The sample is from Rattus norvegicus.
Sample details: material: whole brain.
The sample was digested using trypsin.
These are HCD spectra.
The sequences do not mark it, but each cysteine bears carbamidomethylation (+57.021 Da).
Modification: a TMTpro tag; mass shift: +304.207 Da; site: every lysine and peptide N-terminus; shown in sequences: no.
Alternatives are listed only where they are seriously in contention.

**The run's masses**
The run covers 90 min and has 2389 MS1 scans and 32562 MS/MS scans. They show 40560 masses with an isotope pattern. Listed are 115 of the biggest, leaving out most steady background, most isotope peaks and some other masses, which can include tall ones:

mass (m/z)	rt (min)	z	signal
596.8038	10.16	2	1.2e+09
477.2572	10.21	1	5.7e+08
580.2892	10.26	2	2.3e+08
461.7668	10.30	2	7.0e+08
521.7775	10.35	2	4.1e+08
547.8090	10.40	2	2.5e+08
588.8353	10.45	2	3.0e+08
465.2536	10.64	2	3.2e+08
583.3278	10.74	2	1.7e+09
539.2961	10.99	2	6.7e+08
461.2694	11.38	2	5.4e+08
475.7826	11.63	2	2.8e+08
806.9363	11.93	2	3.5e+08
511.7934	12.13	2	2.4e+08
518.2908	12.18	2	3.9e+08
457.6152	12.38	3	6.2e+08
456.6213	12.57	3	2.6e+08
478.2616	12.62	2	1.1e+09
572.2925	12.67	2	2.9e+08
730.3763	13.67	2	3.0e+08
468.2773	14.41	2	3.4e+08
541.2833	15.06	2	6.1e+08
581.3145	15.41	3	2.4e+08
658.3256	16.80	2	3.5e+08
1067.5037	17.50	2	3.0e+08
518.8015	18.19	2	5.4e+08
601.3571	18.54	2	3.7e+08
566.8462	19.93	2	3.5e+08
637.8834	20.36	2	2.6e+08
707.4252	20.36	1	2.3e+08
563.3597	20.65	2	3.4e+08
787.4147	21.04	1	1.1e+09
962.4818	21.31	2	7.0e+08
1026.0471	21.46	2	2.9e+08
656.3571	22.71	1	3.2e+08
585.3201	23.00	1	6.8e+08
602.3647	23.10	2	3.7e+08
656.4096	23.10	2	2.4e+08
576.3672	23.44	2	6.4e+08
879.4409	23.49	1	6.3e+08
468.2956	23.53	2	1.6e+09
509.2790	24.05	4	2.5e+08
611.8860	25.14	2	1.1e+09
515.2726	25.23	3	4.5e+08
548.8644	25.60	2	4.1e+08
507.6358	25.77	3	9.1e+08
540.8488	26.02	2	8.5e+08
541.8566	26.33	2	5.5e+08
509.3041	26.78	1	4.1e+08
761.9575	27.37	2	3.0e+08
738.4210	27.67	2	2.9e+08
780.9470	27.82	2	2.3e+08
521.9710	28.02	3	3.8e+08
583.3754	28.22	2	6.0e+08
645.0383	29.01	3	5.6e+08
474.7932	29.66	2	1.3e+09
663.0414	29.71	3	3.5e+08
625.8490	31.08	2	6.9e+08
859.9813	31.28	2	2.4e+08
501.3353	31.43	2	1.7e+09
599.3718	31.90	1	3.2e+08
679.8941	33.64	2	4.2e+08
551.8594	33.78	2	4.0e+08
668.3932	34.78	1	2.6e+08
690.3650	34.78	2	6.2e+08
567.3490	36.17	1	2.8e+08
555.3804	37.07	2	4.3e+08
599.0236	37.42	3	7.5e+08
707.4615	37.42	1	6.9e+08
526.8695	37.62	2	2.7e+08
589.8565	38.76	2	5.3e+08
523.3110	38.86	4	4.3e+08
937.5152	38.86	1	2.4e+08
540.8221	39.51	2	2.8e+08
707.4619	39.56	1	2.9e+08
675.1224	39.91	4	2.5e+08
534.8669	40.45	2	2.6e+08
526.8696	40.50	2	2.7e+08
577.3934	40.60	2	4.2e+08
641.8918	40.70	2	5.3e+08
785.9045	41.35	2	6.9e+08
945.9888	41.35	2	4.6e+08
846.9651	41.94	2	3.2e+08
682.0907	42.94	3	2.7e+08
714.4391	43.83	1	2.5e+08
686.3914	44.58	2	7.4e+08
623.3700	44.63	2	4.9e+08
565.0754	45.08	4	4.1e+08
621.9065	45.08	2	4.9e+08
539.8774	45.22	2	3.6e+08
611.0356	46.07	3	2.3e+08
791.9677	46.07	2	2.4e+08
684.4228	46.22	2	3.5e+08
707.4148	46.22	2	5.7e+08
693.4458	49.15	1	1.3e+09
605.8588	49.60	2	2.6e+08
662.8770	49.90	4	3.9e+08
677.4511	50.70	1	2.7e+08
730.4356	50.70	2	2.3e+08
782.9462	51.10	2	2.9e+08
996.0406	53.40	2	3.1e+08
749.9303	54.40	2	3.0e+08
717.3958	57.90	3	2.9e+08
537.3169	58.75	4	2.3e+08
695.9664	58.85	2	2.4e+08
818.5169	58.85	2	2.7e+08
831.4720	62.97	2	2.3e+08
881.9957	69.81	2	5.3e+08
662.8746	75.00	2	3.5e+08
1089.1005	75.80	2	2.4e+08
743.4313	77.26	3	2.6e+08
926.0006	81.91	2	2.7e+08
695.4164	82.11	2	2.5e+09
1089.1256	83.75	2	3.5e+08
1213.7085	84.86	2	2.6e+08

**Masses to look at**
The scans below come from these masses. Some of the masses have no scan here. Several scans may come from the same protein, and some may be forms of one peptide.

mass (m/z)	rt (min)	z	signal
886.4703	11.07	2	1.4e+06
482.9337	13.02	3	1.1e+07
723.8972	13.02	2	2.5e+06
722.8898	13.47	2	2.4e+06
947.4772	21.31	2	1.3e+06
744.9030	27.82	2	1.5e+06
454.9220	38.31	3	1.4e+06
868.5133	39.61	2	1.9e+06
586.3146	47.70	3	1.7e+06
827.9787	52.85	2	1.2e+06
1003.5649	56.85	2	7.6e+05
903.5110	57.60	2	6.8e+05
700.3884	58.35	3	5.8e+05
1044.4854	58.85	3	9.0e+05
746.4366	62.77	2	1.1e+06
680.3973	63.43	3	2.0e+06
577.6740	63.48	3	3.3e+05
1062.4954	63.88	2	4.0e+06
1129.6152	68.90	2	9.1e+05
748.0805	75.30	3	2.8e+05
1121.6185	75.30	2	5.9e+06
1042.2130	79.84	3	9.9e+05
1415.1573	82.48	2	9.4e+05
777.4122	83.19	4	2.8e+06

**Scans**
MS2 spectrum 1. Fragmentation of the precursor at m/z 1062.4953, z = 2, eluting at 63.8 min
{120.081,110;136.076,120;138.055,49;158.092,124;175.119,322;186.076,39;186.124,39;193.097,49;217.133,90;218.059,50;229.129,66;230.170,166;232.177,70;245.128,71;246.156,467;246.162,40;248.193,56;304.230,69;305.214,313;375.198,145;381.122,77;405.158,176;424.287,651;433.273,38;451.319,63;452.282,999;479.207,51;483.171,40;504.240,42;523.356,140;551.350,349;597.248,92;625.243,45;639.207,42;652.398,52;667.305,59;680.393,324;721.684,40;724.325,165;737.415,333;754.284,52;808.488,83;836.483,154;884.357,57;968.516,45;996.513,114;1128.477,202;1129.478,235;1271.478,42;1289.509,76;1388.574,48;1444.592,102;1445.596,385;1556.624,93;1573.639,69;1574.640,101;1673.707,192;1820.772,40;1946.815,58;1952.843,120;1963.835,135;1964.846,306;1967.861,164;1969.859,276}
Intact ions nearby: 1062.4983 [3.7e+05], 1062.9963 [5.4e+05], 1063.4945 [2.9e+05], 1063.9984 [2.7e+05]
Best hit: FVEGVCPFCGYEEAR (confidence 99%)
Fragment assignments:
m/z 120.081: imm F
m/z 136.076: imm Y
m/z 158.092: y1-NH3
m/z 175.119: y1
m/z 217.133: internal PF-CO
m/z 218.059: internal CG
m/z 229.129: y2-NH3
m/z 245.128: internal PF
m/z 246.156: y2
m/z 305.214: cleaved tag
m/z 375.198: y3
m/z 381.122: internal CGY
m/z 405.158: internal CPF
m/z 424.287: a1
m/z 452.282: b1
m/z 504.240: y4
m/z 523.356: a2
m/z 551.350: b2
m/z 625.243: internal PFCGY
m/z 652.398: a3
m/z 667.305: y5
m/z 680.393: b3
m/z 724.325: y6
m/z 737.415: b4
m/z 754.284: internal PFCGYE
m/z 808.488: a5
m/z 836.483: b5
m/z 884.357: y7
m/z 968.516: a6
m/z 996.513: b6
m/z 1128.477: y9
m/z 1129.478: y9 iso1
m/z 1271.478: y10-NH3
m/z 1444.592: y12
m/z 1556.624: y13-NH3
m/z 1573.639: y13
m/z 1574.640: y13 iso1

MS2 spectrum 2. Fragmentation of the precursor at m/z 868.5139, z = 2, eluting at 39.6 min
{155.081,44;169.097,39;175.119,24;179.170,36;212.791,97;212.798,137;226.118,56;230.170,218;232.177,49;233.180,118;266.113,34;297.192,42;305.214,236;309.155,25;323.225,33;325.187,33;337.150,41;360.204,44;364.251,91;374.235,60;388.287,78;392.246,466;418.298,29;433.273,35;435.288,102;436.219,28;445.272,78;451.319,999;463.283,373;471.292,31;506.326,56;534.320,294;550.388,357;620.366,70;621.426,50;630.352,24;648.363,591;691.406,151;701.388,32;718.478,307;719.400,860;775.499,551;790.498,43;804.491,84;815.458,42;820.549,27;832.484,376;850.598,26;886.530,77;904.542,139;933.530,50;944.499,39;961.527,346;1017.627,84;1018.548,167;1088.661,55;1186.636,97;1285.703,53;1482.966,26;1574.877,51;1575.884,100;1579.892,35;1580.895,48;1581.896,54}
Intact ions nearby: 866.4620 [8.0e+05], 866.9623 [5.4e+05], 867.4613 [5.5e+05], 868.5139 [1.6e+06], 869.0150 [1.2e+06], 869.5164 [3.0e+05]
Best hit: SAANALEGPAVK (confidence 99%)
Fragment assignments:
m/z 155.081: internal GP
m/z 169.097: internal PA
m/z 226.118: internal GPA
m/z 305.214: cleaved tag
m/z 325.187: internal GPAV
m/z 364.251: a1
m/z 392.246: b1
m/z 435.288: a2
m/z 445.272: b2-H2O
m/z 451.319: y1
m/z 463.283: b2
m/z 506.326: a3
m/z 534.320: b3
m/z 550.388: y2
m/z 620.366: a4
m/z 621.426: y3
m/z 630.352: b4-H2O
m/z 648.363: b4
m/z 691.406: a5
m/z 701.388: b5-H2O
m/z 718.478: y4
m/z 719.400: b5
m/z 775.499: y5
m/z 804.491: a6
m/z 815.458: b6-NH3
m/z 832.484: b6
m/z 886.530: y6-H2O
m/z 904.542: y6
m/z 933.530: a7
m/z 944.499: b7-NH3
m/z 961.527: b7
m/z 1017.627: y7
m/z 1018.548: b8
m/z 1088.661: y8
m/z 1186.636: b10
m/z 1285.703: b11

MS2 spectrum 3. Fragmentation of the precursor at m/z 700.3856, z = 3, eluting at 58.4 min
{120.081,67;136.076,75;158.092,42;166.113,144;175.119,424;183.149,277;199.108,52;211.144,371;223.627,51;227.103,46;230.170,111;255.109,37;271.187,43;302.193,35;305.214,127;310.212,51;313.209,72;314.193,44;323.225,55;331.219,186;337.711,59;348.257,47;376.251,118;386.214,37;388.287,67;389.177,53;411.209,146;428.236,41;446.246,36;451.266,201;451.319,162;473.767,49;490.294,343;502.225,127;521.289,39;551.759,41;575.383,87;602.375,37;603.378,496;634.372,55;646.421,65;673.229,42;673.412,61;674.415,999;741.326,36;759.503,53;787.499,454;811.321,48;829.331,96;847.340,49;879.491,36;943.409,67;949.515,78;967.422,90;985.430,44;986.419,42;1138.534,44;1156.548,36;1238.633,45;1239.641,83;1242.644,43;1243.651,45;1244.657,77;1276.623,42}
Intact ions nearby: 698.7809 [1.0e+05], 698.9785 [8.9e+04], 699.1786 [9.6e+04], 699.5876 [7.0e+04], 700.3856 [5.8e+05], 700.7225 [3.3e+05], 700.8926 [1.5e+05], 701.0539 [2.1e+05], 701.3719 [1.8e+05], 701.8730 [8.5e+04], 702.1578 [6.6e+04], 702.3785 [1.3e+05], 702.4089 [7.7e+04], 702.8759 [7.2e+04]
Best hit: ANLAIPLVPESEDDRR (confidence 99%)
Fragment assignments:
m/z 158.092: y1-NH3
m/z 166.113: y2 2+
m/z 175.119: y1
m/z 183.149: internal IP-CO
m/z 199.108: internal PE-CO
m/z 211.144: internal IP
m/z 223.627: y3 2+
m/z 227.103: internal PE
m/z 305.214: cleaved tag
m/z 310.212: internal PLV
m/z 313.209: y2-H2O
m/z 314.193: y2-NH3
m/z 331.219: y2
m/z 348.257: a1
m/z 376.251: b1
m/z 389.177: y6 2+
m/z 428.236: y3-H2O
m/z 446.246: y3
m/z 490.294: b2
m/z 502.225: y8 2+
m/z 551.759: y9 2+
m/z 575.383: a3
m/z 603.378: b3
m/z 646.421: a4
m/z 673.229: internal PESEDD
m/z 674.415: b4
m/z 759.503: a5
m/z 787.499: b5
m/z 985.430: y8-H2O
m/z 986.419: y8-NH3

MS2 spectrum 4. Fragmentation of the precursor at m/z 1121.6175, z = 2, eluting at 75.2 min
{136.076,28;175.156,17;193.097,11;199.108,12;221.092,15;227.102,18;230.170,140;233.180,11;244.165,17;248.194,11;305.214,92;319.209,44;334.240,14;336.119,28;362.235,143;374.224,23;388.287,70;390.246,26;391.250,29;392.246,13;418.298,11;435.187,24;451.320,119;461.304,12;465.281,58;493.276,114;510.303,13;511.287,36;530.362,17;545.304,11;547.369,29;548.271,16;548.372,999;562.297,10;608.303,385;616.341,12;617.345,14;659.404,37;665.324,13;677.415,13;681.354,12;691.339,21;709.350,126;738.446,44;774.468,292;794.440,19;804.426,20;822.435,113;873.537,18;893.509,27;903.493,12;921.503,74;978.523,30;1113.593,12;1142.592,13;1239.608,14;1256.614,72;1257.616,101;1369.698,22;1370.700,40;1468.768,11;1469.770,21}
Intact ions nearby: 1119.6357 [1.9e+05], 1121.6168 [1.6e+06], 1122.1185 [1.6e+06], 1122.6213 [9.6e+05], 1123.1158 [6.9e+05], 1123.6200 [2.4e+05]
Best hit: GMDTLVGYDLVPEPK (confidence 99%)
Fragment assignments:
m/z 136.076: imm Y
m/z 193.097: internal GY-CO
m/z 199.108: internal PE-CO
m/z 221.092: internal GY
m/z 227.102: internal PE
m/z 305.214: cleaved tag
m/z 334.240: a1
m/z 336.119: internal GYD
m/z 362.235: b1
m/z 435.187: internal VGYD
m/z 451.320: y1
m/z 465.281: a2
m/z 493.276: b2
m/z 530.362: y2-H2O
m/z 548.372: y2
m/z 608.303: b3
m/z 659.404: y3-H2O
m/z 677.415: y3
m/z 681.354: a4
m/z 691.339: b4-H2O
m/z 709.350: b4
m/z 774.468: y4
m/z 794.440: a5
m/z 804.426: b5-H2O
m/z 822.435: b5
m/z 873.537: y5
m/z 893.509: a6
m/z 903.493: b6-H2O
m/z 921.503: b6
m/z 978.523: b7
m/z 1256.614: b9
m/z 1257.616: b9 iso1
m/z 1369.698: b10
m/z 1468.768: b11

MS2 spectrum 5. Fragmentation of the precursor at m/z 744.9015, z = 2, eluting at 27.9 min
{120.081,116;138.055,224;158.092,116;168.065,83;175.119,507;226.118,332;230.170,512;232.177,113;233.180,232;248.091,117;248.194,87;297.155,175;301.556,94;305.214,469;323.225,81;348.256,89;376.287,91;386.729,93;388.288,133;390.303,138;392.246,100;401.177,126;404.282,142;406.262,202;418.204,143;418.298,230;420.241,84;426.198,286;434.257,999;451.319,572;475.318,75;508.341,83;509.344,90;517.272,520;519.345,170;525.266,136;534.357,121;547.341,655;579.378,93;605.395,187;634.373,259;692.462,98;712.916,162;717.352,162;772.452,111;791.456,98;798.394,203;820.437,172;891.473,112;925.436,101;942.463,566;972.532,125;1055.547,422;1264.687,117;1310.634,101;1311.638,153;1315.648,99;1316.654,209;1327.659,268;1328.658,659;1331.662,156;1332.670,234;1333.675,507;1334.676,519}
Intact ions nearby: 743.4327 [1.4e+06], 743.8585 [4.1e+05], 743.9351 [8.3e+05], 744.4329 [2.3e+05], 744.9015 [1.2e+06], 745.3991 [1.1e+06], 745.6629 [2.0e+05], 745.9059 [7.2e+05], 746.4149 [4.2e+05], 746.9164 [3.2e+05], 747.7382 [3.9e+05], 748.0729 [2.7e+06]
Best hit: ELPQAEVGGER (confidence 99%)
Fragment assignments:
m/z 158.092: y1-NH3
m/z 175.119: y1
m/z 297.155: internal PQA
m/z 305.214: cleaved tag
m/z 401.177: y4-NH3
m/z 406.262: a1
m/z 418.204: y4
m/z 426.198: internal PQAE
m/z 434.257: b1
m/z 517.272: y5
m/z 519.345: a2
m/z 525.266: internal PQAEV
m/z 547.341: b2
m/z 717.352: y7
m/z 772.452: b4
m/z 925.436: y9-NH3
m/z 942.463: y9
m/z 972.532: b6
m/z 1055.547: y10

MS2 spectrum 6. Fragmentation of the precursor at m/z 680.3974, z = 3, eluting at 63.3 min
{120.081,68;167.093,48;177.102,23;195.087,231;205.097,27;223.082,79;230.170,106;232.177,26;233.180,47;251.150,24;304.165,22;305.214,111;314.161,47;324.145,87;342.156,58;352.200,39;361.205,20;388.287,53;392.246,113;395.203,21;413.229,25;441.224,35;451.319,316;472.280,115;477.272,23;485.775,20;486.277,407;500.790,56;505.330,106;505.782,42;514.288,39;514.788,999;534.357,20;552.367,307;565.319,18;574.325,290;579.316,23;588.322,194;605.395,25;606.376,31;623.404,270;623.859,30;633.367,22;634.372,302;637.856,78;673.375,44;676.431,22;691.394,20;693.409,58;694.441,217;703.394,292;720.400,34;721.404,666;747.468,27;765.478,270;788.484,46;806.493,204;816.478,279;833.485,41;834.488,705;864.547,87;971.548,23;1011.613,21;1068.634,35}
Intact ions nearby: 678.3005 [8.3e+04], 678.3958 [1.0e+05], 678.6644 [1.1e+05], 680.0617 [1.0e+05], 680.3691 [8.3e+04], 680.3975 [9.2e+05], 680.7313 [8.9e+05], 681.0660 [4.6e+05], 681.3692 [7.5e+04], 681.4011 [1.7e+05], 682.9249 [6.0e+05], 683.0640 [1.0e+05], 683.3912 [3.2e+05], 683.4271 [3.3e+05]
Best hit: SLESLHGFVAAATK (confidence 99%)
Fragment assignments:
m/z 120.081: imm F
m/z 167.093: internal HG-CO
m/z 177.102: internal GF-CO
m/z 195.087: internal HG
m/z 205.097: internal GF
m/z 251.150: internal LH
m/z 304.165: internal GFV
m/z 305.214: cleaved tag
m/z 342.156: internal HGF
m/z 392.246: b1
m/z 395.203: internal SLHG
m/z 441.224: internal HGFV
m/z 451.319: y1
m/z 477.272: b6-H2O 2+
m/z 486.277: b6 2+
m/z 505.330: b2
m/z 505.782: b7-H2O 2+
m/z 514.788: b7 2+
m/z 534.357: y2-H2O
m/z 552.367: y2
m/z 579.316: b8-H2O 2+
m/z 588.322: b8 2+
m/z 605.395: y3-H2O
m/z 606.376: a3
m/z 623.404: y3
m/z 634.372: b3
m/z 637.856: b9 2+
m/z 673.375: b10 2+
m/z 676.431: y4-H2O
m/z 693.409: a4
m/z 694.441: y4
m/z 703.394: b4-H2O
m/z 721.404: b4
m/z 747.468: y5-H2O
m/z 765.478: y5
m/z 806.493: a5
m/z 816.478: b5-H2O
m/z 834.488: b5
m/z 864.547: y6
m/z 971.548: b6
m/z 1011.613: y7
m/z 1068.634: y8

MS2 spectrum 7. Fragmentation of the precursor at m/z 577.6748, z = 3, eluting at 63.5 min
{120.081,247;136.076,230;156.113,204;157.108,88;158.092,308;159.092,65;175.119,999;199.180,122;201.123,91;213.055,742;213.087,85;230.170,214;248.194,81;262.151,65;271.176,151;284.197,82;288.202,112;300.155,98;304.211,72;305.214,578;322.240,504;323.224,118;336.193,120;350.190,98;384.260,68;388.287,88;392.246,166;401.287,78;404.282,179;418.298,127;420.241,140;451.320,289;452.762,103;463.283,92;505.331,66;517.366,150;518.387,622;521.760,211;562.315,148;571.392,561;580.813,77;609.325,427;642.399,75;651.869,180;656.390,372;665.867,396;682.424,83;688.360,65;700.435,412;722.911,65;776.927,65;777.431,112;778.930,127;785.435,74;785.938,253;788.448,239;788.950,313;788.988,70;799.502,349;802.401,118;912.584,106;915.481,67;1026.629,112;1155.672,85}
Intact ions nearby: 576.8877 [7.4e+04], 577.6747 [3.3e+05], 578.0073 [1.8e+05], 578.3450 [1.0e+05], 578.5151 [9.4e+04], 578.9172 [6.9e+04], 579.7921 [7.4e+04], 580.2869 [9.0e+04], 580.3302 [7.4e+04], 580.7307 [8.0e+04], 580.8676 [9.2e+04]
Best hit: DRENLVEGLLLR (confidence 99%)
Fragment assignments:
m/z 157.108: y1-H2O
m/z 158.092: y1-NH3
m/z 175.119: y1
m/z 271.176: y2-NH3
m/z 284.197: internal GLL
m/z 288.202: y2
m/z 300.155: internal EGL
m/z 305.214: cleaved tag
m/z 384.260: y3-NH3
m/z 392.246: a1
m/z 401.287: y3
m/z 420.241: b1
m/z 571.392: y5
m/z 580.813: b7 2+
m/z 609.325: b8 2+
m/z 656.390: y11 2+
m/z 665.867: b9 2+
m/z 682.424: y6-H2O
m/z 688.360: b3-NH3
m/z 700.435: y6
m/z 799.502: y7
m/z 802.401: b4-NH3
m/z 912.584: y8
m/z 915.481: b5-NH3
m/z 1026.629: y9
m/z 1155.672: y10

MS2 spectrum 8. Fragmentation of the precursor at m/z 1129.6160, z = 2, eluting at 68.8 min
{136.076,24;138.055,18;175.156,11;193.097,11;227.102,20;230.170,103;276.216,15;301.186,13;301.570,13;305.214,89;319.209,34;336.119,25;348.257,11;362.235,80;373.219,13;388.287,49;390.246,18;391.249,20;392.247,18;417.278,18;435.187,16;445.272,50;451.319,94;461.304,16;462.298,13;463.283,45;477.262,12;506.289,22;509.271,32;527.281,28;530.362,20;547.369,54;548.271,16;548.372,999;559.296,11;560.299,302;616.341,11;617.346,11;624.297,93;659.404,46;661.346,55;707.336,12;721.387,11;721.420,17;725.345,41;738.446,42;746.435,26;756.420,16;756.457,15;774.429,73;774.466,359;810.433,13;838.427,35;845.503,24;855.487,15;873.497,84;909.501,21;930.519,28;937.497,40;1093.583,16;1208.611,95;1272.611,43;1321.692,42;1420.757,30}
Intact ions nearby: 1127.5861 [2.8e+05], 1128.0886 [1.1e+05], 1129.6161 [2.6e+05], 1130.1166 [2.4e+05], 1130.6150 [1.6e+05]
Against scan 4, the neutral mass is about 16.00 Da heavier. Recurring here: that scan's b1, y1, y2 and y4. Moved by the same mass: that scan's b2 to 509.271, b3 to 624.297, b4 to 725.345, b5 to 838.427, b6 to 937.497.
Best hit: GM(ox)DTLVGYDLVPEPK (confidence 99%)
Fragment assignments:
m/z 136.076: imm Y
m/z 227.102: internal PE
m/z 305.214: cleaved tag
m/z 336.119: internal GYD
m/z 362.235: b1
m/z 435.187: internal VGYD
m/z 445.272: b2-CH4SO
m/z 451.319: y1
m/z 509.271: b2
m/z 530.362: y2-H2O
m/z 548.372: y2
m/z 560.299: b3-CH4SO
m/z 624.297: b3
m/z 659.404: y3-H2O
m/z 661.346: b4-CH4SO
m/z 707.336: b4-H2O
m/z 725.345: b4
m/z 756.457: y4-H2O
m/z 774.429: b5-CH4SO
m/z 774.466: y4
m/z 810.433: a5
m/z 838.427: b5
m/z 873.497: b6-CH4SO
m/z 909.501: a6
m/z 930.519: b7-CH4SO
m/z 937.497: b6
m/z 1093.583: b8-CH4SO
m/z 1208.611: b9-CH4SO
m/z 1272.611: b9
m/z 1321.692: b10-CH4SO
m/z 1420.757: b11-CH4SO

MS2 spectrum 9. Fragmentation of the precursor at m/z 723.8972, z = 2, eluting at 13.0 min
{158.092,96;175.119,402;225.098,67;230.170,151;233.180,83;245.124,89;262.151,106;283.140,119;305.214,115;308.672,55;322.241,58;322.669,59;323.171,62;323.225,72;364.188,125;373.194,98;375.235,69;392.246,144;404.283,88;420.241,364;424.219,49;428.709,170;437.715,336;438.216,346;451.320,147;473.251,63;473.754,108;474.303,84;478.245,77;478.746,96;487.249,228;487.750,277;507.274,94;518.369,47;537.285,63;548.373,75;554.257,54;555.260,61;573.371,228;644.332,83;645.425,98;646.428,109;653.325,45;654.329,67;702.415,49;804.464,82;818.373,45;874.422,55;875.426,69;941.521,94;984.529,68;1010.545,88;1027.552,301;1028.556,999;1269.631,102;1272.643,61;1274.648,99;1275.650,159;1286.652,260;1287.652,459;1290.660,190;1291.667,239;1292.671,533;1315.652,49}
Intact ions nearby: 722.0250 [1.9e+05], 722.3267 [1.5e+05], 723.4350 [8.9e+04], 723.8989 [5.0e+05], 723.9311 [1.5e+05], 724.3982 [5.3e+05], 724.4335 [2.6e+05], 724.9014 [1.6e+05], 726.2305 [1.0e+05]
Best hit: DSHTEVVISR (confidence 99%)
Fragment assignments:
m/z 158.092: y1-NH3
m/z 175.119: y1
m/z 245.124: y2-NH3
m/z 262.151: y2
m/z 305.214: cleaved tag
m/z 375.235: y3
m/z 392.246: a1
m/z 420.241: b1
m/z 428.709: b5-H2O 2+
m/z 437.715: b5 2+
m/z 438.216: b5 2+ iso1
m/z 474.303: y4
m/z 478.245: b6-H2O 2+
m/z 487.249: b6 2+
m/z 487.750: b6 2+ iso1
m/z 507.274: b2
m/z 573.371: y5
m/z 644.332: b3
m/z 702.415: y6
m/z 874.422: b5
m/z 1027.552: y9

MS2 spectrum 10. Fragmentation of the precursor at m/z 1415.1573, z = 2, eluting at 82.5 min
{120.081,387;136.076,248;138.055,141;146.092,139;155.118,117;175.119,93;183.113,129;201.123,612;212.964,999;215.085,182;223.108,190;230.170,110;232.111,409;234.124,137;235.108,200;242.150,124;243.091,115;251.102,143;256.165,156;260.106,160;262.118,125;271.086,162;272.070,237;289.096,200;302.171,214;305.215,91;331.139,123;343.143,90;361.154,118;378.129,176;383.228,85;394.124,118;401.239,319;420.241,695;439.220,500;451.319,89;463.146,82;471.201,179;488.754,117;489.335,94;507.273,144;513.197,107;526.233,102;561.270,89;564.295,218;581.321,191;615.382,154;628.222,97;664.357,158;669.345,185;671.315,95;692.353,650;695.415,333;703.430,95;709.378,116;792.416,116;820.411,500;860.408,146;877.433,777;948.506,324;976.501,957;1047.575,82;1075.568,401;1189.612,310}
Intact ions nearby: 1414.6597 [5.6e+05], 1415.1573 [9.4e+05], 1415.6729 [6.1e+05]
Best hit: DSGQQGVVNFSYDDFIQCVM(ox)TV (confidence 90%)
Fragment assignments:
m/z 120.081: imm F
m/z 136.076: imm Y
m/z 201.123: y2-H2O
m/z 223.108: internal SY-CO
m/z 232.111: internal CV-CO
m/z 234.124: internal NF-CO
m/z 235.108: internal FS
m/z 242.150: internal IQ
m/z 251.102: internal SY
m/z 256.165: internal GVV
m/z 260.106: internal CV
m/z 262.118: internal NF
m/z 289.096: internal QC
m/z 302.171: y3-CH4SO
m/z 305.215: cleaved tag
m/z 378.129: internal DDF
m/z 394.124: internal YDD
m/z 401.239: y4-CH4SO
m/z 420.241: b1
m/z 507.273: b2
m/z 513.197: internal FSYD
m/z 561.270: y5-CH4SO
m/z 564.295: b3
m/z 664.357: a4
m/z 692.353: b4
m/z 792.416: a5
m/z 820.411: b5
m/z 860.408: b6-NH3
m/z 877.433: b6
m/z 948.506: a7
m/z 976.501: b7
m/z 1047.575: a8
m/z 1075.568: b8
m/z 1189.612: b9

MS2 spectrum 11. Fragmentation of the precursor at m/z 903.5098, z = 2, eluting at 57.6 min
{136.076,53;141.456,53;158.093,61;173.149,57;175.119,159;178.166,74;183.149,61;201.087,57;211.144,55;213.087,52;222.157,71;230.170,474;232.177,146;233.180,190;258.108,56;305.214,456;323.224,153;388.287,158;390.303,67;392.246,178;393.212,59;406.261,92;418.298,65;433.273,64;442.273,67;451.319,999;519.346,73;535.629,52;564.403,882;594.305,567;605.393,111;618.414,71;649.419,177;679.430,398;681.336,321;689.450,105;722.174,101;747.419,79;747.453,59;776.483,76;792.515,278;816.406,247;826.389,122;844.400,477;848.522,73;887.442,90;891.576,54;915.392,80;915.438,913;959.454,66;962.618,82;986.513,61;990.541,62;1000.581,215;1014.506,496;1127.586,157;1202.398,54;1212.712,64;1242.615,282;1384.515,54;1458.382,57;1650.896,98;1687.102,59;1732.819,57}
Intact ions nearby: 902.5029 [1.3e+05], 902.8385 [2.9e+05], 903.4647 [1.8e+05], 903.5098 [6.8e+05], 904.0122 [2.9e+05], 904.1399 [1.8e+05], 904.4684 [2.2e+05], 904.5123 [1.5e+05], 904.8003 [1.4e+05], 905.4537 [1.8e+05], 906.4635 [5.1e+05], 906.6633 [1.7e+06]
Best hit: SSDSYAVIDLK (confidence 99%)
Fragment assignments:
m/z 136.076: imm Y
m/z 305.214: cleaved tag
m/z 392.246: b1
m/z 451.319: y1
m/z 564.403: y2
m/z 594.305: b3
m/z 679.430: y3
m/z 681.336: b4
m/z 792.515: y4
m/z 816.406: a5
m/z 826.389: b5-H2O
m/z 844.400: b5
m/z 887.442: a6
m/z 891.576: y5
m/z 915.438: b6
m/z 962.618: y6
m/z 986.513: a7
m/z 1014.506: b7
m/z 1127.586: b8
m/z 1212.712: y8
m/z 1242.615: b9

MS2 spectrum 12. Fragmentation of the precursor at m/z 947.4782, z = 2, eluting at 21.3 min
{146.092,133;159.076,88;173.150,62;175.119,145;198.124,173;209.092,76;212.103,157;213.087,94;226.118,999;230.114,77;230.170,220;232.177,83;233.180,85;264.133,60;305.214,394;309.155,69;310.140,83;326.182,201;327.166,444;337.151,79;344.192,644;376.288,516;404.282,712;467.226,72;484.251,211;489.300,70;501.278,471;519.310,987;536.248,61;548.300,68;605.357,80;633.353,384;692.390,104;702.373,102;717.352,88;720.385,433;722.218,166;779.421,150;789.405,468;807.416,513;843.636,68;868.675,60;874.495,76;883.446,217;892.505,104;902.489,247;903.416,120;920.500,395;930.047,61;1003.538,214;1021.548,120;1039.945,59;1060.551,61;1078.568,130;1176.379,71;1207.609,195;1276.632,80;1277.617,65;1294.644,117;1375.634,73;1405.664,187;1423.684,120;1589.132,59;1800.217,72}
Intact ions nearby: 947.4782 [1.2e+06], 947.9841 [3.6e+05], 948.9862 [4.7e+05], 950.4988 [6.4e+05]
Best hit: VDNSSLTGESEPQAR (confidence 99%)
Fragment assignments:
m/z 159.076: internal TG
m/z 175.119: y1
m/z 198.124: internal PQ-CO
m/z 226.118: internal PQ
m/z 305.214: cleaved tag
m/z 376.288: a1
m/z 404.282: b1
m/z 519.310: b2
m/z 605.357: a3
m/z 633.353: b3
m/z 692.390: a4
m/z 702.373: b4-H2O
m/z 720.385: b4
m/z 779.421: a5
m/z 789.405: b5-H2O
m/z 807.416: b5
m/z 892.505: a6
m/z 902.489: b6-H2O
m/z 920.500: b6
m/z 1003.538: b7-H2O
m/z 1021.548: b7
m/z 1060.551: b8-H2O
m/z 1078.568: b8
m/z 1207.609: b9
m/z 1276.632: b10-H2O
m/z 1277.617: b10-NH3
m/z 1294.644: b10
m/z 1375.634: y13
m/z 1405.664: b11-H2O
m/z 1423.684: b11

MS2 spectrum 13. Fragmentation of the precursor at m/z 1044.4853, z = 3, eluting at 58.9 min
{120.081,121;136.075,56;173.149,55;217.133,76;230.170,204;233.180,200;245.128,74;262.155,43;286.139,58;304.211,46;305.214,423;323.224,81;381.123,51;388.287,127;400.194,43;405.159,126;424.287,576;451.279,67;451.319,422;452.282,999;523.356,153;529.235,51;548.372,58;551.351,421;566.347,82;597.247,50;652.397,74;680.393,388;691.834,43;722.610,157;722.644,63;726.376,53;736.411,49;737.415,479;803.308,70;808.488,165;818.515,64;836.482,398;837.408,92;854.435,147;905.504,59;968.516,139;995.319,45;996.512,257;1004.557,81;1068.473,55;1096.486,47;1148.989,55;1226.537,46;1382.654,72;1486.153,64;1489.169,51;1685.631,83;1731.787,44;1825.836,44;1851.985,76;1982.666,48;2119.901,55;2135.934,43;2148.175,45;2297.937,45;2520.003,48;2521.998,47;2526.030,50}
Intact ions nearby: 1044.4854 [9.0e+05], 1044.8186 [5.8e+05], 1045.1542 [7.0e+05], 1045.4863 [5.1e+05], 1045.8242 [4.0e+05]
Relative to scan 1, this peptide measures about 1007.46 Da heavier. Shared peaks include that scan's b1, b2, b3, b4, b5 and b6. Moved by the same mass: that scan's y3 to 1382.654 (y9 here), y6 to 1731.787 (y12 here), y9 to 2135.934 (y15 here).
Best hit: FVEGVCPFCGYEEARGDQCDK (confidence 99%)
Fragment assignments:
m/z 120.081: imm F
m/z 136.075: imm Y
m/z 217.133: internal PF-CO
m/z 245.128: internal PF
m/z 286.139: internal VEG
m/z 305.214: cleaved tag
m/z 381.123: internal CGY
m/z 400.194: internal ARGD
m/z 405.159: internal CPF
m/z 424.287: a1
m/z 451.319: y1
m/z 452.282: b1
m/z 523.356: a2
m/z 551.351: b2
m/z 566.347: y2
m/z 652.397: a3
m/z 680.393: b3
m/z 691.834: y9 2+
m/z 726.376: y3
m/z 737.415: b4
m/z 808.488: a5
m/z 836.482: b5
m/z 837.408: y4-NH3
m/z 854.435: y4
m/z 968.516: a6
m/z 996.512: b6
m/z 1068.473: y15 2+
m/z 1226.537: y18 2+
m/z 1382.654: y9
m/z 1731.787: y12
m/z 2135.934: y15

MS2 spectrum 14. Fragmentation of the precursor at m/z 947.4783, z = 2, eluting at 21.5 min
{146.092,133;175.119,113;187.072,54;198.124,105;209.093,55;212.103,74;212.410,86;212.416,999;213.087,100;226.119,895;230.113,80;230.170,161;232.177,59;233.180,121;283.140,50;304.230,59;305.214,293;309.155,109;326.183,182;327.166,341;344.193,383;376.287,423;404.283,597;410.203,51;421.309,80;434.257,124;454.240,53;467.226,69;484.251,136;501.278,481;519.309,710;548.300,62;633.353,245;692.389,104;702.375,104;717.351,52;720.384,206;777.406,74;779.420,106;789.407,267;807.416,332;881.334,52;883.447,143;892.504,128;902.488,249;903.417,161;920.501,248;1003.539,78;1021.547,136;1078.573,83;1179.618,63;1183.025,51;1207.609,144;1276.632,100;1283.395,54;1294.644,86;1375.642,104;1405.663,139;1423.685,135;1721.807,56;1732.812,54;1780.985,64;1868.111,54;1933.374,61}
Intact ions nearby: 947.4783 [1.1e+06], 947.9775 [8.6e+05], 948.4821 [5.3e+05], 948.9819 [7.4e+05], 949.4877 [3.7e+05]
Same precursor as scan 12 and at about the same time. Recurring here: scan 12's b6, b7, b8, b9, b10, b11, y1 and y13.
Best hit: VDNSSLTGESEPQAR (confidence 99%)
Fragment assignments:
m/z 175.119: y1
m/z 187.072: internal GE
m/z 198.124: internal PQ-CO
m/z 226.119: internal PQ
m/z 305.214: cleaved tag
m/z 376.287: a1
m/z 404.283: b1
m/z 454.240: y4-NH3
m/z 519.309: b2
m/z 633.353: b3
m/z 692.389: a4
m/z 702.375: b4-H2O
m/z 720.384: b4
m/z 779.420: a5
m/z 789.407: b5-H2O
m/z 807.416: b5
m/z 892.504: a6
m/z 902.488: b6-H2O
m/z 920.501: b6
m/z 1003.539: b7-H2O
m/z 1021.547: b7
m/z 1078.573: b8
m/z 1179.618: a9
m/z 1207.609: b9
m/z 1276.632: b10-H2O
m/z 1294.644: b10
m/z 1375.642: y13
m/z 1405.663: b11-H2O
m/z 1423.685: b11

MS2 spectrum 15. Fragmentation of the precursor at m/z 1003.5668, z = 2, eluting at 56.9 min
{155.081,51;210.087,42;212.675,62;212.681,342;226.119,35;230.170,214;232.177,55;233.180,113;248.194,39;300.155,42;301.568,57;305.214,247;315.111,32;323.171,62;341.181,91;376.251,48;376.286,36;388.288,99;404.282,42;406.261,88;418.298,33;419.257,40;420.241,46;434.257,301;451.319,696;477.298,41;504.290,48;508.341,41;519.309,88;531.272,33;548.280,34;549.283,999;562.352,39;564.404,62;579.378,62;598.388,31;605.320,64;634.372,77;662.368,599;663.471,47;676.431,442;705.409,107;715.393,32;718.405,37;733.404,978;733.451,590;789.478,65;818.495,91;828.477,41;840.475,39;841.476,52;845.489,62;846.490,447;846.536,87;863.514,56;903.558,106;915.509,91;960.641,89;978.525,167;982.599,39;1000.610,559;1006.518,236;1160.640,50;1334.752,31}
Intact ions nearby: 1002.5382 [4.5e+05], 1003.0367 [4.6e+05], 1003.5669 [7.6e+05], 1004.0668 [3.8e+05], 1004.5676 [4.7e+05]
Best hit: EDLALCPGLGPQK (confidence 99%)
Fragment assignments:
m/z 155.081: internal PG
m/z 226.119: internal PQ
m/z 300.155: internal DLA
m/z 305.214: cleaved tag
m/z 315.111: internal CPG
m/z 406.261: a1
m/z 434.257: b1
m/z 451.319: y1
m/z 531.272: b2-H2O
m/z 549.283: b2
m/z 562.352: y2-NH3
m/z 579.378: y2
m/z 634.372: a3
m/z 662.368: b3
m/z 676.431: y3
m/z 705.409: a4
m/z 715.393: b4-H2O
m/z 733.404: b4
m/z 733.451: y4
m/z 818.495: a5
m/z 828.477: b5-H2O
m/z 846.490: b5
m/z 846.536: y5
m/z 903.558: y6
m/z 978.525: a6
m/z 1000.610: y7
m/z 1006.518: b6
m/z 1160.640: y8

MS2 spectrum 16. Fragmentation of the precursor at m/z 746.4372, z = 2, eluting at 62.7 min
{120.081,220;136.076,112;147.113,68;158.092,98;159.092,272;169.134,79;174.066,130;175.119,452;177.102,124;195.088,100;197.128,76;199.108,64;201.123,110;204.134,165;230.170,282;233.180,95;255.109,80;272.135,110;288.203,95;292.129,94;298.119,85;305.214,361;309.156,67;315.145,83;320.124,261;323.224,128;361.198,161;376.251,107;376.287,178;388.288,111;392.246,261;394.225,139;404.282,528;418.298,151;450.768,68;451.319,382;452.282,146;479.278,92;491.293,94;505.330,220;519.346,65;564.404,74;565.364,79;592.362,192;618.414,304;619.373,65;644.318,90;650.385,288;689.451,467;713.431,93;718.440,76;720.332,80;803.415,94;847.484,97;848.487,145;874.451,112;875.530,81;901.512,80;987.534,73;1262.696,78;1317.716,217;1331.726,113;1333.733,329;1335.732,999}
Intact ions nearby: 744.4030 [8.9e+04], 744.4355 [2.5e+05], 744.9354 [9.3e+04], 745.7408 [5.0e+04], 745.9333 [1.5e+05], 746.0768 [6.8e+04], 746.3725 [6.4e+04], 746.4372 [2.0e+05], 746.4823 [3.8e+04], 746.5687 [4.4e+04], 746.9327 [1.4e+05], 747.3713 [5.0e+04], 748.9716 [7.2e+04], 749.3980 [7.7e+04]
Best hit: SLLAWQSLNR (confidence 90%)
Fragment assignments:
m/z 158.092: y1-NH3
m/z 159.092: imm W
m/z 175.119: y1
m/z 272.135: y2-NH3
m/z 305.214: cleaved tag
m/z 392.246: b1
m/z 505.330: b2
m/z 618.414: b3
m/z 689.451: b4
m/z 803.415: y6
m/z 874.451: y7
m/z 875.530: b5
m/z 987.534: y8

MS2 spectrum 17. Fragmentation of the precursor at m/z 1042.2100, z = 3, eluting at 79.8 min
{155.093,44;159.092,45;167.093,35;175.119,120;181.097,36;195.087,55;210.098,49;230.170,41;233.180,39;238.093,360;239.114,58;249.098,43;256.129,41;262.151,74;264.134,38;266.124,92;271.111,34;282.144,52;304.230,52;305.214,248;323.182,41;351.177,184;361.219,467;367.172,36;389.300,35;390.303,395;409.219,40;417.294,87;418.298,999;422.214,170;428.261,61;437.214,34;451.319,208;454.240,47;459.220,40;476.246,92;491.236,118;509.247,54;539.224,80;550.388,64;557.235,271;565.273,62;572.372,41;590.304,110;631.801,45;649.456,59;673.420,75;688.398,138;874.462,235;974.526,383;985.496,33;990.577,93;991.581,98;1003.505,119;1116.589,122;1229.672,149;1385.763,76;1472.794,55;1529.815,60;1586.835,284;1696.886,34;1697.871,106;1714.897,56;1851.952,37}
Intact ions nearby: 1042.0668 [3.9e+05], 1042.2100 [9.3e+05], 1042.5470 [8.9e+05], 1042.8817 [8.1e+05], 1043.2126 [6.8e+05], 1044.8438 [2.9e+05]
Best hit: LPGTWDPTTHQGGSGVLLEGELVDVSR (confidence 99%)
Fragment assignments:
m/z 159.092: imm W
m/z 175.119: y1
m/z 239.114: internal TH
m/z 256.129: internal PGT
m/z 262.151: y2
m/z 266.124: internal HQ
m/z 305.214: cleaved tag
m/z 361.219: y3
m/z 367.172: internal THQ
m/z 390.303: a1
m/z 418.298: b1
m/z 437.214: internal PTTH
m/z 459.220: y4-NH3
m/z 476.246: y4
m/z 557.235: internal PGTWD
m/z 565.273: internal PTTHQ
m/z 572.372: b3
m/z 673.420: b4
m/z 688.398: y6
m/z 874.462: y8
m/z 974.526: b6
m/z 985.496: y9-H2O
m/z 1003.505: y9
m/z 1116.589: y10
m/z 1229.672: y11
m/z 1385.763: y13
m/z 1472.794: y14
m/z 1529.815: y15
m/z 1586.835: y16
m/z 1696.886: y17-H2O
m/z 1697.871: y17-NH3
m/z 1714.897: y17
m/z 1851.952: y18

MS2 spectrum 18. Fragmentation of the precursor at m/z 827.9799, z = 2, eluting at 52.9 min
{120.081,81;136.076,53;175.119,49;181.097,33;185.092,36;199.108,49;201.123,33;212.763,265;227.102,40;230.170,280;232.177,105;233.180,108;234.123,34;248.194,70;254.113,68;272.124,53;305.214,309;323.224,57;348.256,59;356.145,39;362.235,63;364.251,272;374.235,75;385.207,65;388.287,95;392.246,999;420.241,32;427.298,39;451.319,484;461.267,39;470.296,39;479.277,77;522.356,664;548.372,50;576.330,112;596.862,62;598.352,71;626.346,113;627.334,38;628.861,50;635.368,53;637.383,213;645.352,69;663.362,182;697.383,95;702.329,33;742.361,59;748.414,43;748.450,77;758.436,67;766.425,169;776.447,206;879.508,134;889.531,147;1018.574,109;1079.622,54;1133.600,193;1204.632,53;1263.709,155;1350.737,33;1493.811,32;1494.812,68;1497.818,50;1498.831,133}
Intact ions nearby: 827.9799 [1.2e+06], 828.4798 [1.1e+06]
Best hit: SPSSLLEDAK (confidence 99%)
Fragment assignments:
m/z 185.092: internal PS
m/z 201.123: internal SL
m/z 254.113: internal PSS-H2O
m/z 272.124: internal PSS
m/z 305.214: cleaved tag
m/z 364.251: a1
m/z 385.207: internal PSSL
m/z 392.246: b1
m/z 451.319: y1
m/z 522.356: y2
m/z 576.330: b3
m/z 627.334: internal PSSLLE
m/z 635.368: a4
m/z 637.383: y3
m/z 645.352: b4-H2O
m/z 663.362: b4
m/z 748.414: y4-H2O
m/z 748.450: a5
m/z 758.436: b5-H2O
m/z 766.425: y4
m/z 776.447: b5
m/z 879.508: y5
m/z 889.531: b6
m/z 1018.574: b7
m/z 1079.622: y7
m/z 1133.600: b8
m/z 1204.632: b9
m/z 1263.709: y9

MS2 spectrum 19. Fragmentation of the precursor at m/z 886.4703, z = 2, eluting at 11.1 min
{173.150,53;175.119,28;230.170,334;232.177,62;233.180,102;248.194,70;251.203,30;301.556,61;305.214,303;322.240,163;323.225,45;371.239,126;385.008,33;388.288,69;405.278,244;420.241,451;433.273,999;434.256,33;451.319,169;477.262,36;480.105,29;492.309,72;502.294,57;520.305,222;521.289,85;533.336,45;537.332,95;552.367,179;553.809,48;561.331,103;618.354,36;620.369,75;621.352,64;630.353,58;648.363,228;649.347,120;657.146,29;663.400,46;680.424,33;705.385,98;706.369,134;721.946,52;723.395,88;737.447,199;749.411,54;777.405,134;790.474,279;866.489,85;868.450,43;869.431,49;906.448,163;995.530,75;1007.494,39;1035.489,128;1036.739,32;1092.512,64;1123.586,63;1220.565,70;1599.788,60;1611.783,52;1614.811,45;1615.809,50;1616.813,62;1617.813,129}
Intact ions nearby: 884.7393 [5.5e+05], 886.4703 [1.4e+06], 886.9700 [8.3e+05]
Best hit: DTQGAEEGQTK (confidence 99%)
Fragment assignments:
m/z 305.214: cleaved tag
m/z 420.241: b1
m/z 451.319: y1
m/z 521.289: b2
m/z 552.367: y2
m/z 621.352: a3
m/z 649.347: b3
m/z 663.400: y3-NH3
m/z 680.424: y3
m/z 706.369: b4
m/z 737.447: y4
m/z 749.411: a5
m/z 777.405: b5
m/z 866.489: y5
m/z 906.448: b6
m/z 995.530: y6
m/z 1007.494: a7
m/z 1035.489: b7
m/z 1092.512: b8
m/z 1123.586: y8
m/z 1220.565: b9

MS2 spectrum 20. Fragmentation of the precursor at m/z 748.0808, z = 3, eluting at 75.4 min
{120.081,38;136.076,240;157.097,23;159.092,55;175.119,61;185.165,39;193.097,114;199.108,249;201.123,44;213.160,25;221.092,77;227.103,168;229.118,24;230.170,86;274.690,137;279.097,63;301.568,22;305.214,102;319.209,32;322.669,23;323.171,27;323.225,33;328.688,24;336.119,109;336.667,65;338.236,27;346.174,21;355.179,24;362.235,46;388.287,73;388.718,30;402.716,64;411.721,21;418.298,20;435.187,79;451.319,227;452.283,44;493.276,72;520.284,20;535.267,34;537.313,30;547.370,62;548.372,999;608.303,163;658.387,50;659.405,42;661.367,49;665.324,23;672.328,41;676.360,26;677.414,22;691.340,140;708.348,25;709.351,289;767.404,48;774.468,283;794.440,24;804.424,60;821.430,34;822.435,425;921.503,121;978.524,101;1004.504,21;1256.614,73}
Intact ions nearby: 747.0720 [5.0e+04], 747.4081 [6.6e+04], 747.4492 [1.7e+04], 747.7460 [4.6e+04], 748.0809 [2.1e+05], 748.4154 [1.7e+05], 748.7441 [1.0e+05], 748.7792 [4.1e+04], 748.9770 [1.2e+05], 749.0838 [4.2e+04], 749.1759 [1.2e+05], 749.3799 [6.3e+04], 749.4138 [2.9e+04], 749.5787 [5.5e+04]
The same neutral mass as scan 4, at another charge and at about the same time. Recurring here: scan 4's b5, b6, b7, b9, y1, y2, y3 and y4.
Best hit: GMDTLVGYDLVPEPK (confidence 99%)
Fragment assignments:
m/z 136.076: imm Y
m/z 157.097: internal VG
m/z 185.165: internal LV-CO
m/z 193.097: internal GY-CO
m/z 199.108: internal PE-CO
m/z 201.123: internal DL-CO
m/z 213.160: internal LV
m/z 221.092: internal GY
m/z 227.103: internal PE
m/z 229.118: internal DL
m/z 274.690: y2 2+
m/z 279.097: internal YD
m/z 305.214: cleaved tag
m/z 336.119: internal GYD
m/z 362.235: b1
m/z 435.187: internal VGYD
m/z 451.319: y1
m/z 493.276: b2
m/z 548.372: y2
m/z 608.303: b3
m/z 659.405: y3-H2O
m/z 661.367: y9 2+
m/z 677.414: y3
m/z 691.340: b4-H2O
m/z 709.351: b4
m/z 774.468: y4
m/z 794.440: a5
m/z 804.424: b5-H2O
m/z 822.435: b5
m/z 921.503: b6
m/z 978.524: b7
m/z 1256.614: b9

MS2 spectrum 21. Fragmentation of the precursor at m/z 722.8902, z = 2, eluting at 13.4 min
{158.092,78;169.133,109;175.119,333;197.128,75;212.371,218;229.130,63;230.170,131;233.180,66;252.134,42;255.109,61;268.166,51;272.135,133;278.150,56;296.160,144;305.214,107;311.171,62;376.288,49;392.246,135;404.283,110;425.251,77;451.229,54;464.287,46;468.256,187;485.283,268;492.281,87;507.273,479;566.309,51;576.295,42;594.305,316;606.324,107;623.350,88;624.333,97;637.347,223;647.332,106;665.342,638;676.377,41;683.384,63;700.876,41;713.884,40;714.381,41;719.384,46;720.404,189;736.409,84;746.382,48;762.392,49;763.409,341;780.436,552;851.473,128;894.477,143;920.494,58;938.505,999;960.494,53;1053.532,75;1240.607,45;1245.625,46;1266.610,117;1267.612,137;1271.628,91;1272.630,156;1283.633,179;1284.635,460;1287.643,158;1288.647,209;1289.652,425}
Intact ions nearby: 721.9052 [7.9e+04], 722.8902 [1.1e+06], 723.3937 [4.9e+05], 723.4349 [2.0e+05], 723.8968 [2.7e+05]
Best hit: SDSAPPTPVNR (confidence 99%)
Fragment assignments:
m/z 158.092: y1-NH3
m/z 169.133: internal PV-CO
m/z 175.119: y1
m/z 197.128: internal PV
m/z 272.135: y2-NH3
m/z 278.150: internal PPT-H2O
m/z 296.160: internal PPT
m/z 305.214: cleaved tag
m/z 311.171: internal PVN
m/z 392.246: b1
m/z 468.256: y4-NH3
m/z 485.283: y4
m/z 492.281: internal PPTPV
m/z 507.273: b2
m/z 566.309: a3
m/z 576.295: b3-H2O
m/z 594.305: b3
m/z 606.324: internal PPTPVN
m/z 637.347: a4
m/z 647.332: b4-H2O
m/z 665.342: b4
m/z 683.384: y6
m/z 713.884: p-H2O 2+
m/z 714.381: p-NH3 2+
m/z 762.392: b5
m/z 763.409: y7-NH3
m/z 780.436: y7
m/z 851.473: y8
m/z 920.494: y9-H2O
m/z 938.505: y9
m/z 960.494: b7
m/z 1053.532: y10

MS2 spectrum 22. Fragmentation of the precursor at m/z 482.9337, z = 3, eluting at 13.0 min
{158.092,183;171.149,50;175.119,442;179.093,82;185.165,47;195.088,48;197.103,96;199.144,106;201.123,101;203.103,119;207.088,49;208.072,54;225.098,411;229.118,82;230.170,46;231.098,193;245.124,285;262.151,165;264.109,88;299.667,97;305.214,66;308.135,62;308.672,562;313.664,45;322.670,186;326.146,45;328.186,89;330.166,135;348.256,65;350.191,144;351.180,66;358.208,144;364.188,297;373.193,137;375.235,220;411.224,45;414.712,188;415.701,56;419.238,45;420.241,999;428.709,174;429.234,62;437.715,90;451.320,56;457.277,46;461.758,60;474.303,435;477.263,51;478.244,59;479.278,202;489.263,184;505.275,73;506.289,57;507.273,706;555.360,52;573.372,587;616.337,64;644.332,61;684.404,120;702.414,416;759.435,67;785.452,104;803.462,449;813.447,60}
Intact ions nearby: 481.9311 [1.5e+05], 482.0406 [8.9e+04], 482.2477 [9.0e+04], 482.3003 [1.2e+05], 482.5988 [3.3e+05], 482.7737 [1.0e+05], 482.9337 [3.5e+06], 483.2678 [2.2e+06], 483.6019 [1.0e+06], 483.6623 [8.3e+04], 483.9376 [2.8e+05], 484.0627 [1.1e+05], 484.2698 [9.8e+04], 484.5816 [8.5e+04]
The same neutral mass as scan 9, at another charge and at about the same time. Shared peaks include that scan's b3, b5 2+, y1, y2, y3, y4, y5 and y6.
Best hit: DSHTEVVISR (confidence 99%)
Fragment assignments:
m/z 158.092: y1-NH3
m/z 171.149: internal VV-CO
m/z 175.119: y1
m/z 197.103: internal SH-CO
m/z 199.144: internal VV
m/z 201.123: internal IS
m/z 203.103: internal TE-CO
m/z 207.088: internal SH-H2O
m/z 225.098: internal SH
m/z 229.118: internal EV
m/z 231.098: internal TE
m/z 245.124: y2-NH3
m/z 262.151: y2
m/z 305.214: cleaved tag
m/z 308.135: internal SHT-H2O
m/z 313.664: b3-H2O 2+
m/z 322.670: b3 2+
m/z 326.146: internal SHT
m/z 328.186: internal EVV
m/z 330.166: internal TEV
m/z 358.208: y3-NH3
m/z 364.188: b4-H2O 2+
m/z 373.193: b4 2+
m/z 375.235: y3
m/z 420.241: b1
m/z 428.709: b5-H2O 2+
m/z 429.234: internal TEVV
m/z 437.715: b5 2+
m/z 457.277: y4-NH3
m/z 461.758: y8-H2O 2+
m/z 474.303: y4
m/z 477.263: p-NH3 3+
m/z 478.244: b6-H2O 2+
m/z 479.278: a2
m/z 489.263: b2-H2O
m/z 505.275: y9-H2O 2+
m/z 507.273: b2
m/z 555.360: y5-H2O
m/z 573.372: y5
m/z 616.337: a3
m/z 644.332: b3
m/z 684.404: y6-H2O
m/z 702.414: y6
m/z 785.452: y7-H2O
m/z 803.462: y7

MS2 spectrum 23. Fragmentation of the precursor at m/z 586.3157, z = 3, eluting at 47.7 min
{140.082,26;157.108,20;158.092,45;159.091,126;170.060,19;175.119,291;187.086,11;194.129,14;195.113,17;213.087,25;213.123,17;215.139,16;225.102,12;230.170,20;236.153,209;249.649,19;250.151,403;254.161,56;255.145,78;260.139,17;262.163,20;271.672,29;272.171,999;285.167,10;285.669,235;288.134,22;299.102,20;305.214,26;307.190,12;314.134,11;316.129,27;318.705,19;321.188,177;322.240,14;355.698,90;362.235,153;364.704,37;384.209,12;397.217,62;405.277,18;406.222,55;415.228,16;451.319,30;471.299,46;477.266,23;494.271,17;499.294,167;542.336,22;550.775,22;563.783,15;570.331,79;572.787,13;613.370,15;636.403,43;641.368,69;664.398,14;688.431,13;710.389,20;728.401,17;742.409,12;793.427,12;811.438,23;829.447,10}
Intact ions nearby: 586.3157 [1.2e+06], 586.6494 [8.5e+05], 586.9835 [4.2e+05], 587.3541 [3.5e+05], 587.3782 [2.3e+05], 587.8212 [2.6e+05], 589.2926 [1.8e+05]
Best hit: GHAASTWELLDPR (confidence 99%)
Fragment assignments:
m/z 157.108: y1-H2O
m/z 158.092: y1-NH3
m/z 159.091: imm W
m/z 175.119: y1
m/z 213.087: internal DP
m/z 250.151: b2 2+
m/z 254.161: y2-H2O
m/z 255.145: y2-NH3
m/z 260.139: internal TW-CO
m/z 272.171: y2
m/z 285.669: b3 2+
m/z 288.134: internal TW
m/z 305.214: cleaved tag
m/z 307.190: y5 2+
m/z 316.129: internal WE
m/z 321.188: b4 2+
m/z 355.698: b5-H2O 2+
m/z 362.235: b1
m/z 364.704: b5 2+
m/z 406.222: b6-H2O 2+
m/z 415.228: b6 2+
m/z 471.299: a2
m/z 499.294: b2
m/z 542.336: a3
m/z 563.783: b8-H2O 2+
m/z 570.331: b3
m/z 572.787: b8 2+
m/z 613.370: y5
m/z 641.368: b4
m/z 710.389: b5-H2O
m/z 728.401: b5
m/z 742.409: y6
m/z 811.438: b6-H2O
m/z 829.447: b6

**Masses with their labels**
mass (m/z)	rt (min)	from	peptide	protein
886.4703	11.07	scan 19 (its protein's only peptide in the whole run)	DTQGAEEGQTK	Similar to KIAA2019 protein (Predicted) (A6KBW4) (rests on one peptide)
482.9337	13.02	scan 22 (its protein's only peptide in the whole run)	DSHTEVVISR	Tmem198 (rests on one peptide)
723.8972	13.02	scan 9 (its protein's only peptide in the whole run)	DSHTEVVISR	Tmem198 (rests on one peptide)
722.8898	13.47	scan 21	SDSAPPTPVNR	Ralgapb
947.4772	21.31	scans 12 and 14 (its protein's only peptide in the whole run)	VDNSSLTGESEPQAR	Atp12a (rests on one peptide)
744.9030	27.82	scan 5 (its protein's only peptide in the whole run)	ELPQAEVGGER	Eid2 (rests on one peptide)
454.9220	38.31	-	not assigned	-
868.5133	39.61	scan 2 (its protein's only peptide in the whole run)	SAANALEGPAVK	Rsf1 (rests on one peptide)
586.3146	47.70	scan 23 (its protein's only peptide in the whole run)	GHAASTWELLDPR	RCG43187, isoform CRA_b (A6IWP4) (rests on one peptide)
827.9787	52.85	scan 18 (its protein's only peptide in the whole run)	SPSSLLEDAK	Abl2 (rests on one peptide)
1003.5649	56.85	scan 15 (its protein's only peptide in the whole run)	EDLALCPGLGPQK	Ercc1 (rests on one peptide)
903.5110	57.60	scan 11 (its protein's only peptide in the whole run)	SSDSYAVIDLK	Frs3 (rests on one peptide)
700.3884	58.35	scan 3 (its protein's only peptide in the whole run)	ANLAIPLVPESEDDRR	Yju2b (rests on one peptide)
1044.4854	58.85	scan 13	FVEGVCPFCGYEEARGDQCDK	Mars1
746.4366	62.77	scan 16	SLLAWQSLNR	Plec
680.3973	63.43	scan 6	SLESLHGFVAAATK	Plec
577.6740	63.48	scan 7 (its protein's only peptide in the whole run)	DRENLVEGLLLR	Tbc1d8 (rests on one peptide)
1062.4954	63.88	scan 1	FVEGVCPFCGYEEAR	Mars1
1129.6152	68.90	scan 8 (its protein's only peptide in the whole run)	GM(ox)DTLVGYDLVPEPK	Cytochrome c oxidase subunit 5A, mitochondrial (A0A8I6A0L0) (rests on one peptide)
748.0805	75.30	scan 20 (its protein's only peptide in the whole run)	GMDTLVGYDLVPEPK	Cytochrome c oxidase subunit 5A, mitochondrial (A0A8I6A0L0) (rests on one peptide)
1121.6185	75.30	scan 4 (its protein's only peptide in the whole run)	GMDTLVGYDLVPEPK	Cytochrome c oxidase subunit 5A, mitochondrial (A0A8I6A0L0) (rests on one peptide)
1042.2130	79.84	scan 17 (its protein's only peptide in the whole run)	LPGTWDPTTHQGGSGVLLEGELVDVSR	Arpin (rests on one peptide)
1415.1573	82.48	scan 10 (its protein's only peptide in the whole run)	DSGQQGVVNFSYDDFIQCVM(ox)TV	Sri (rests on one peptide)
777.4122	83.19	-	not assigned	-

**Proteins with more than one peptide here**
- Scans 1 and 13: 2 peptides of Methionine--tRNA ligase, cytoplasmic (Mars1, A0A8I5ZKR4). These scans cover residues 402-422 of its 910 residues.
- Scans 6 and 16: 2 peptides of Plectin (Plec, P30427). These scans cover residues 754-767 and 1032-1041 of its 4687 residues.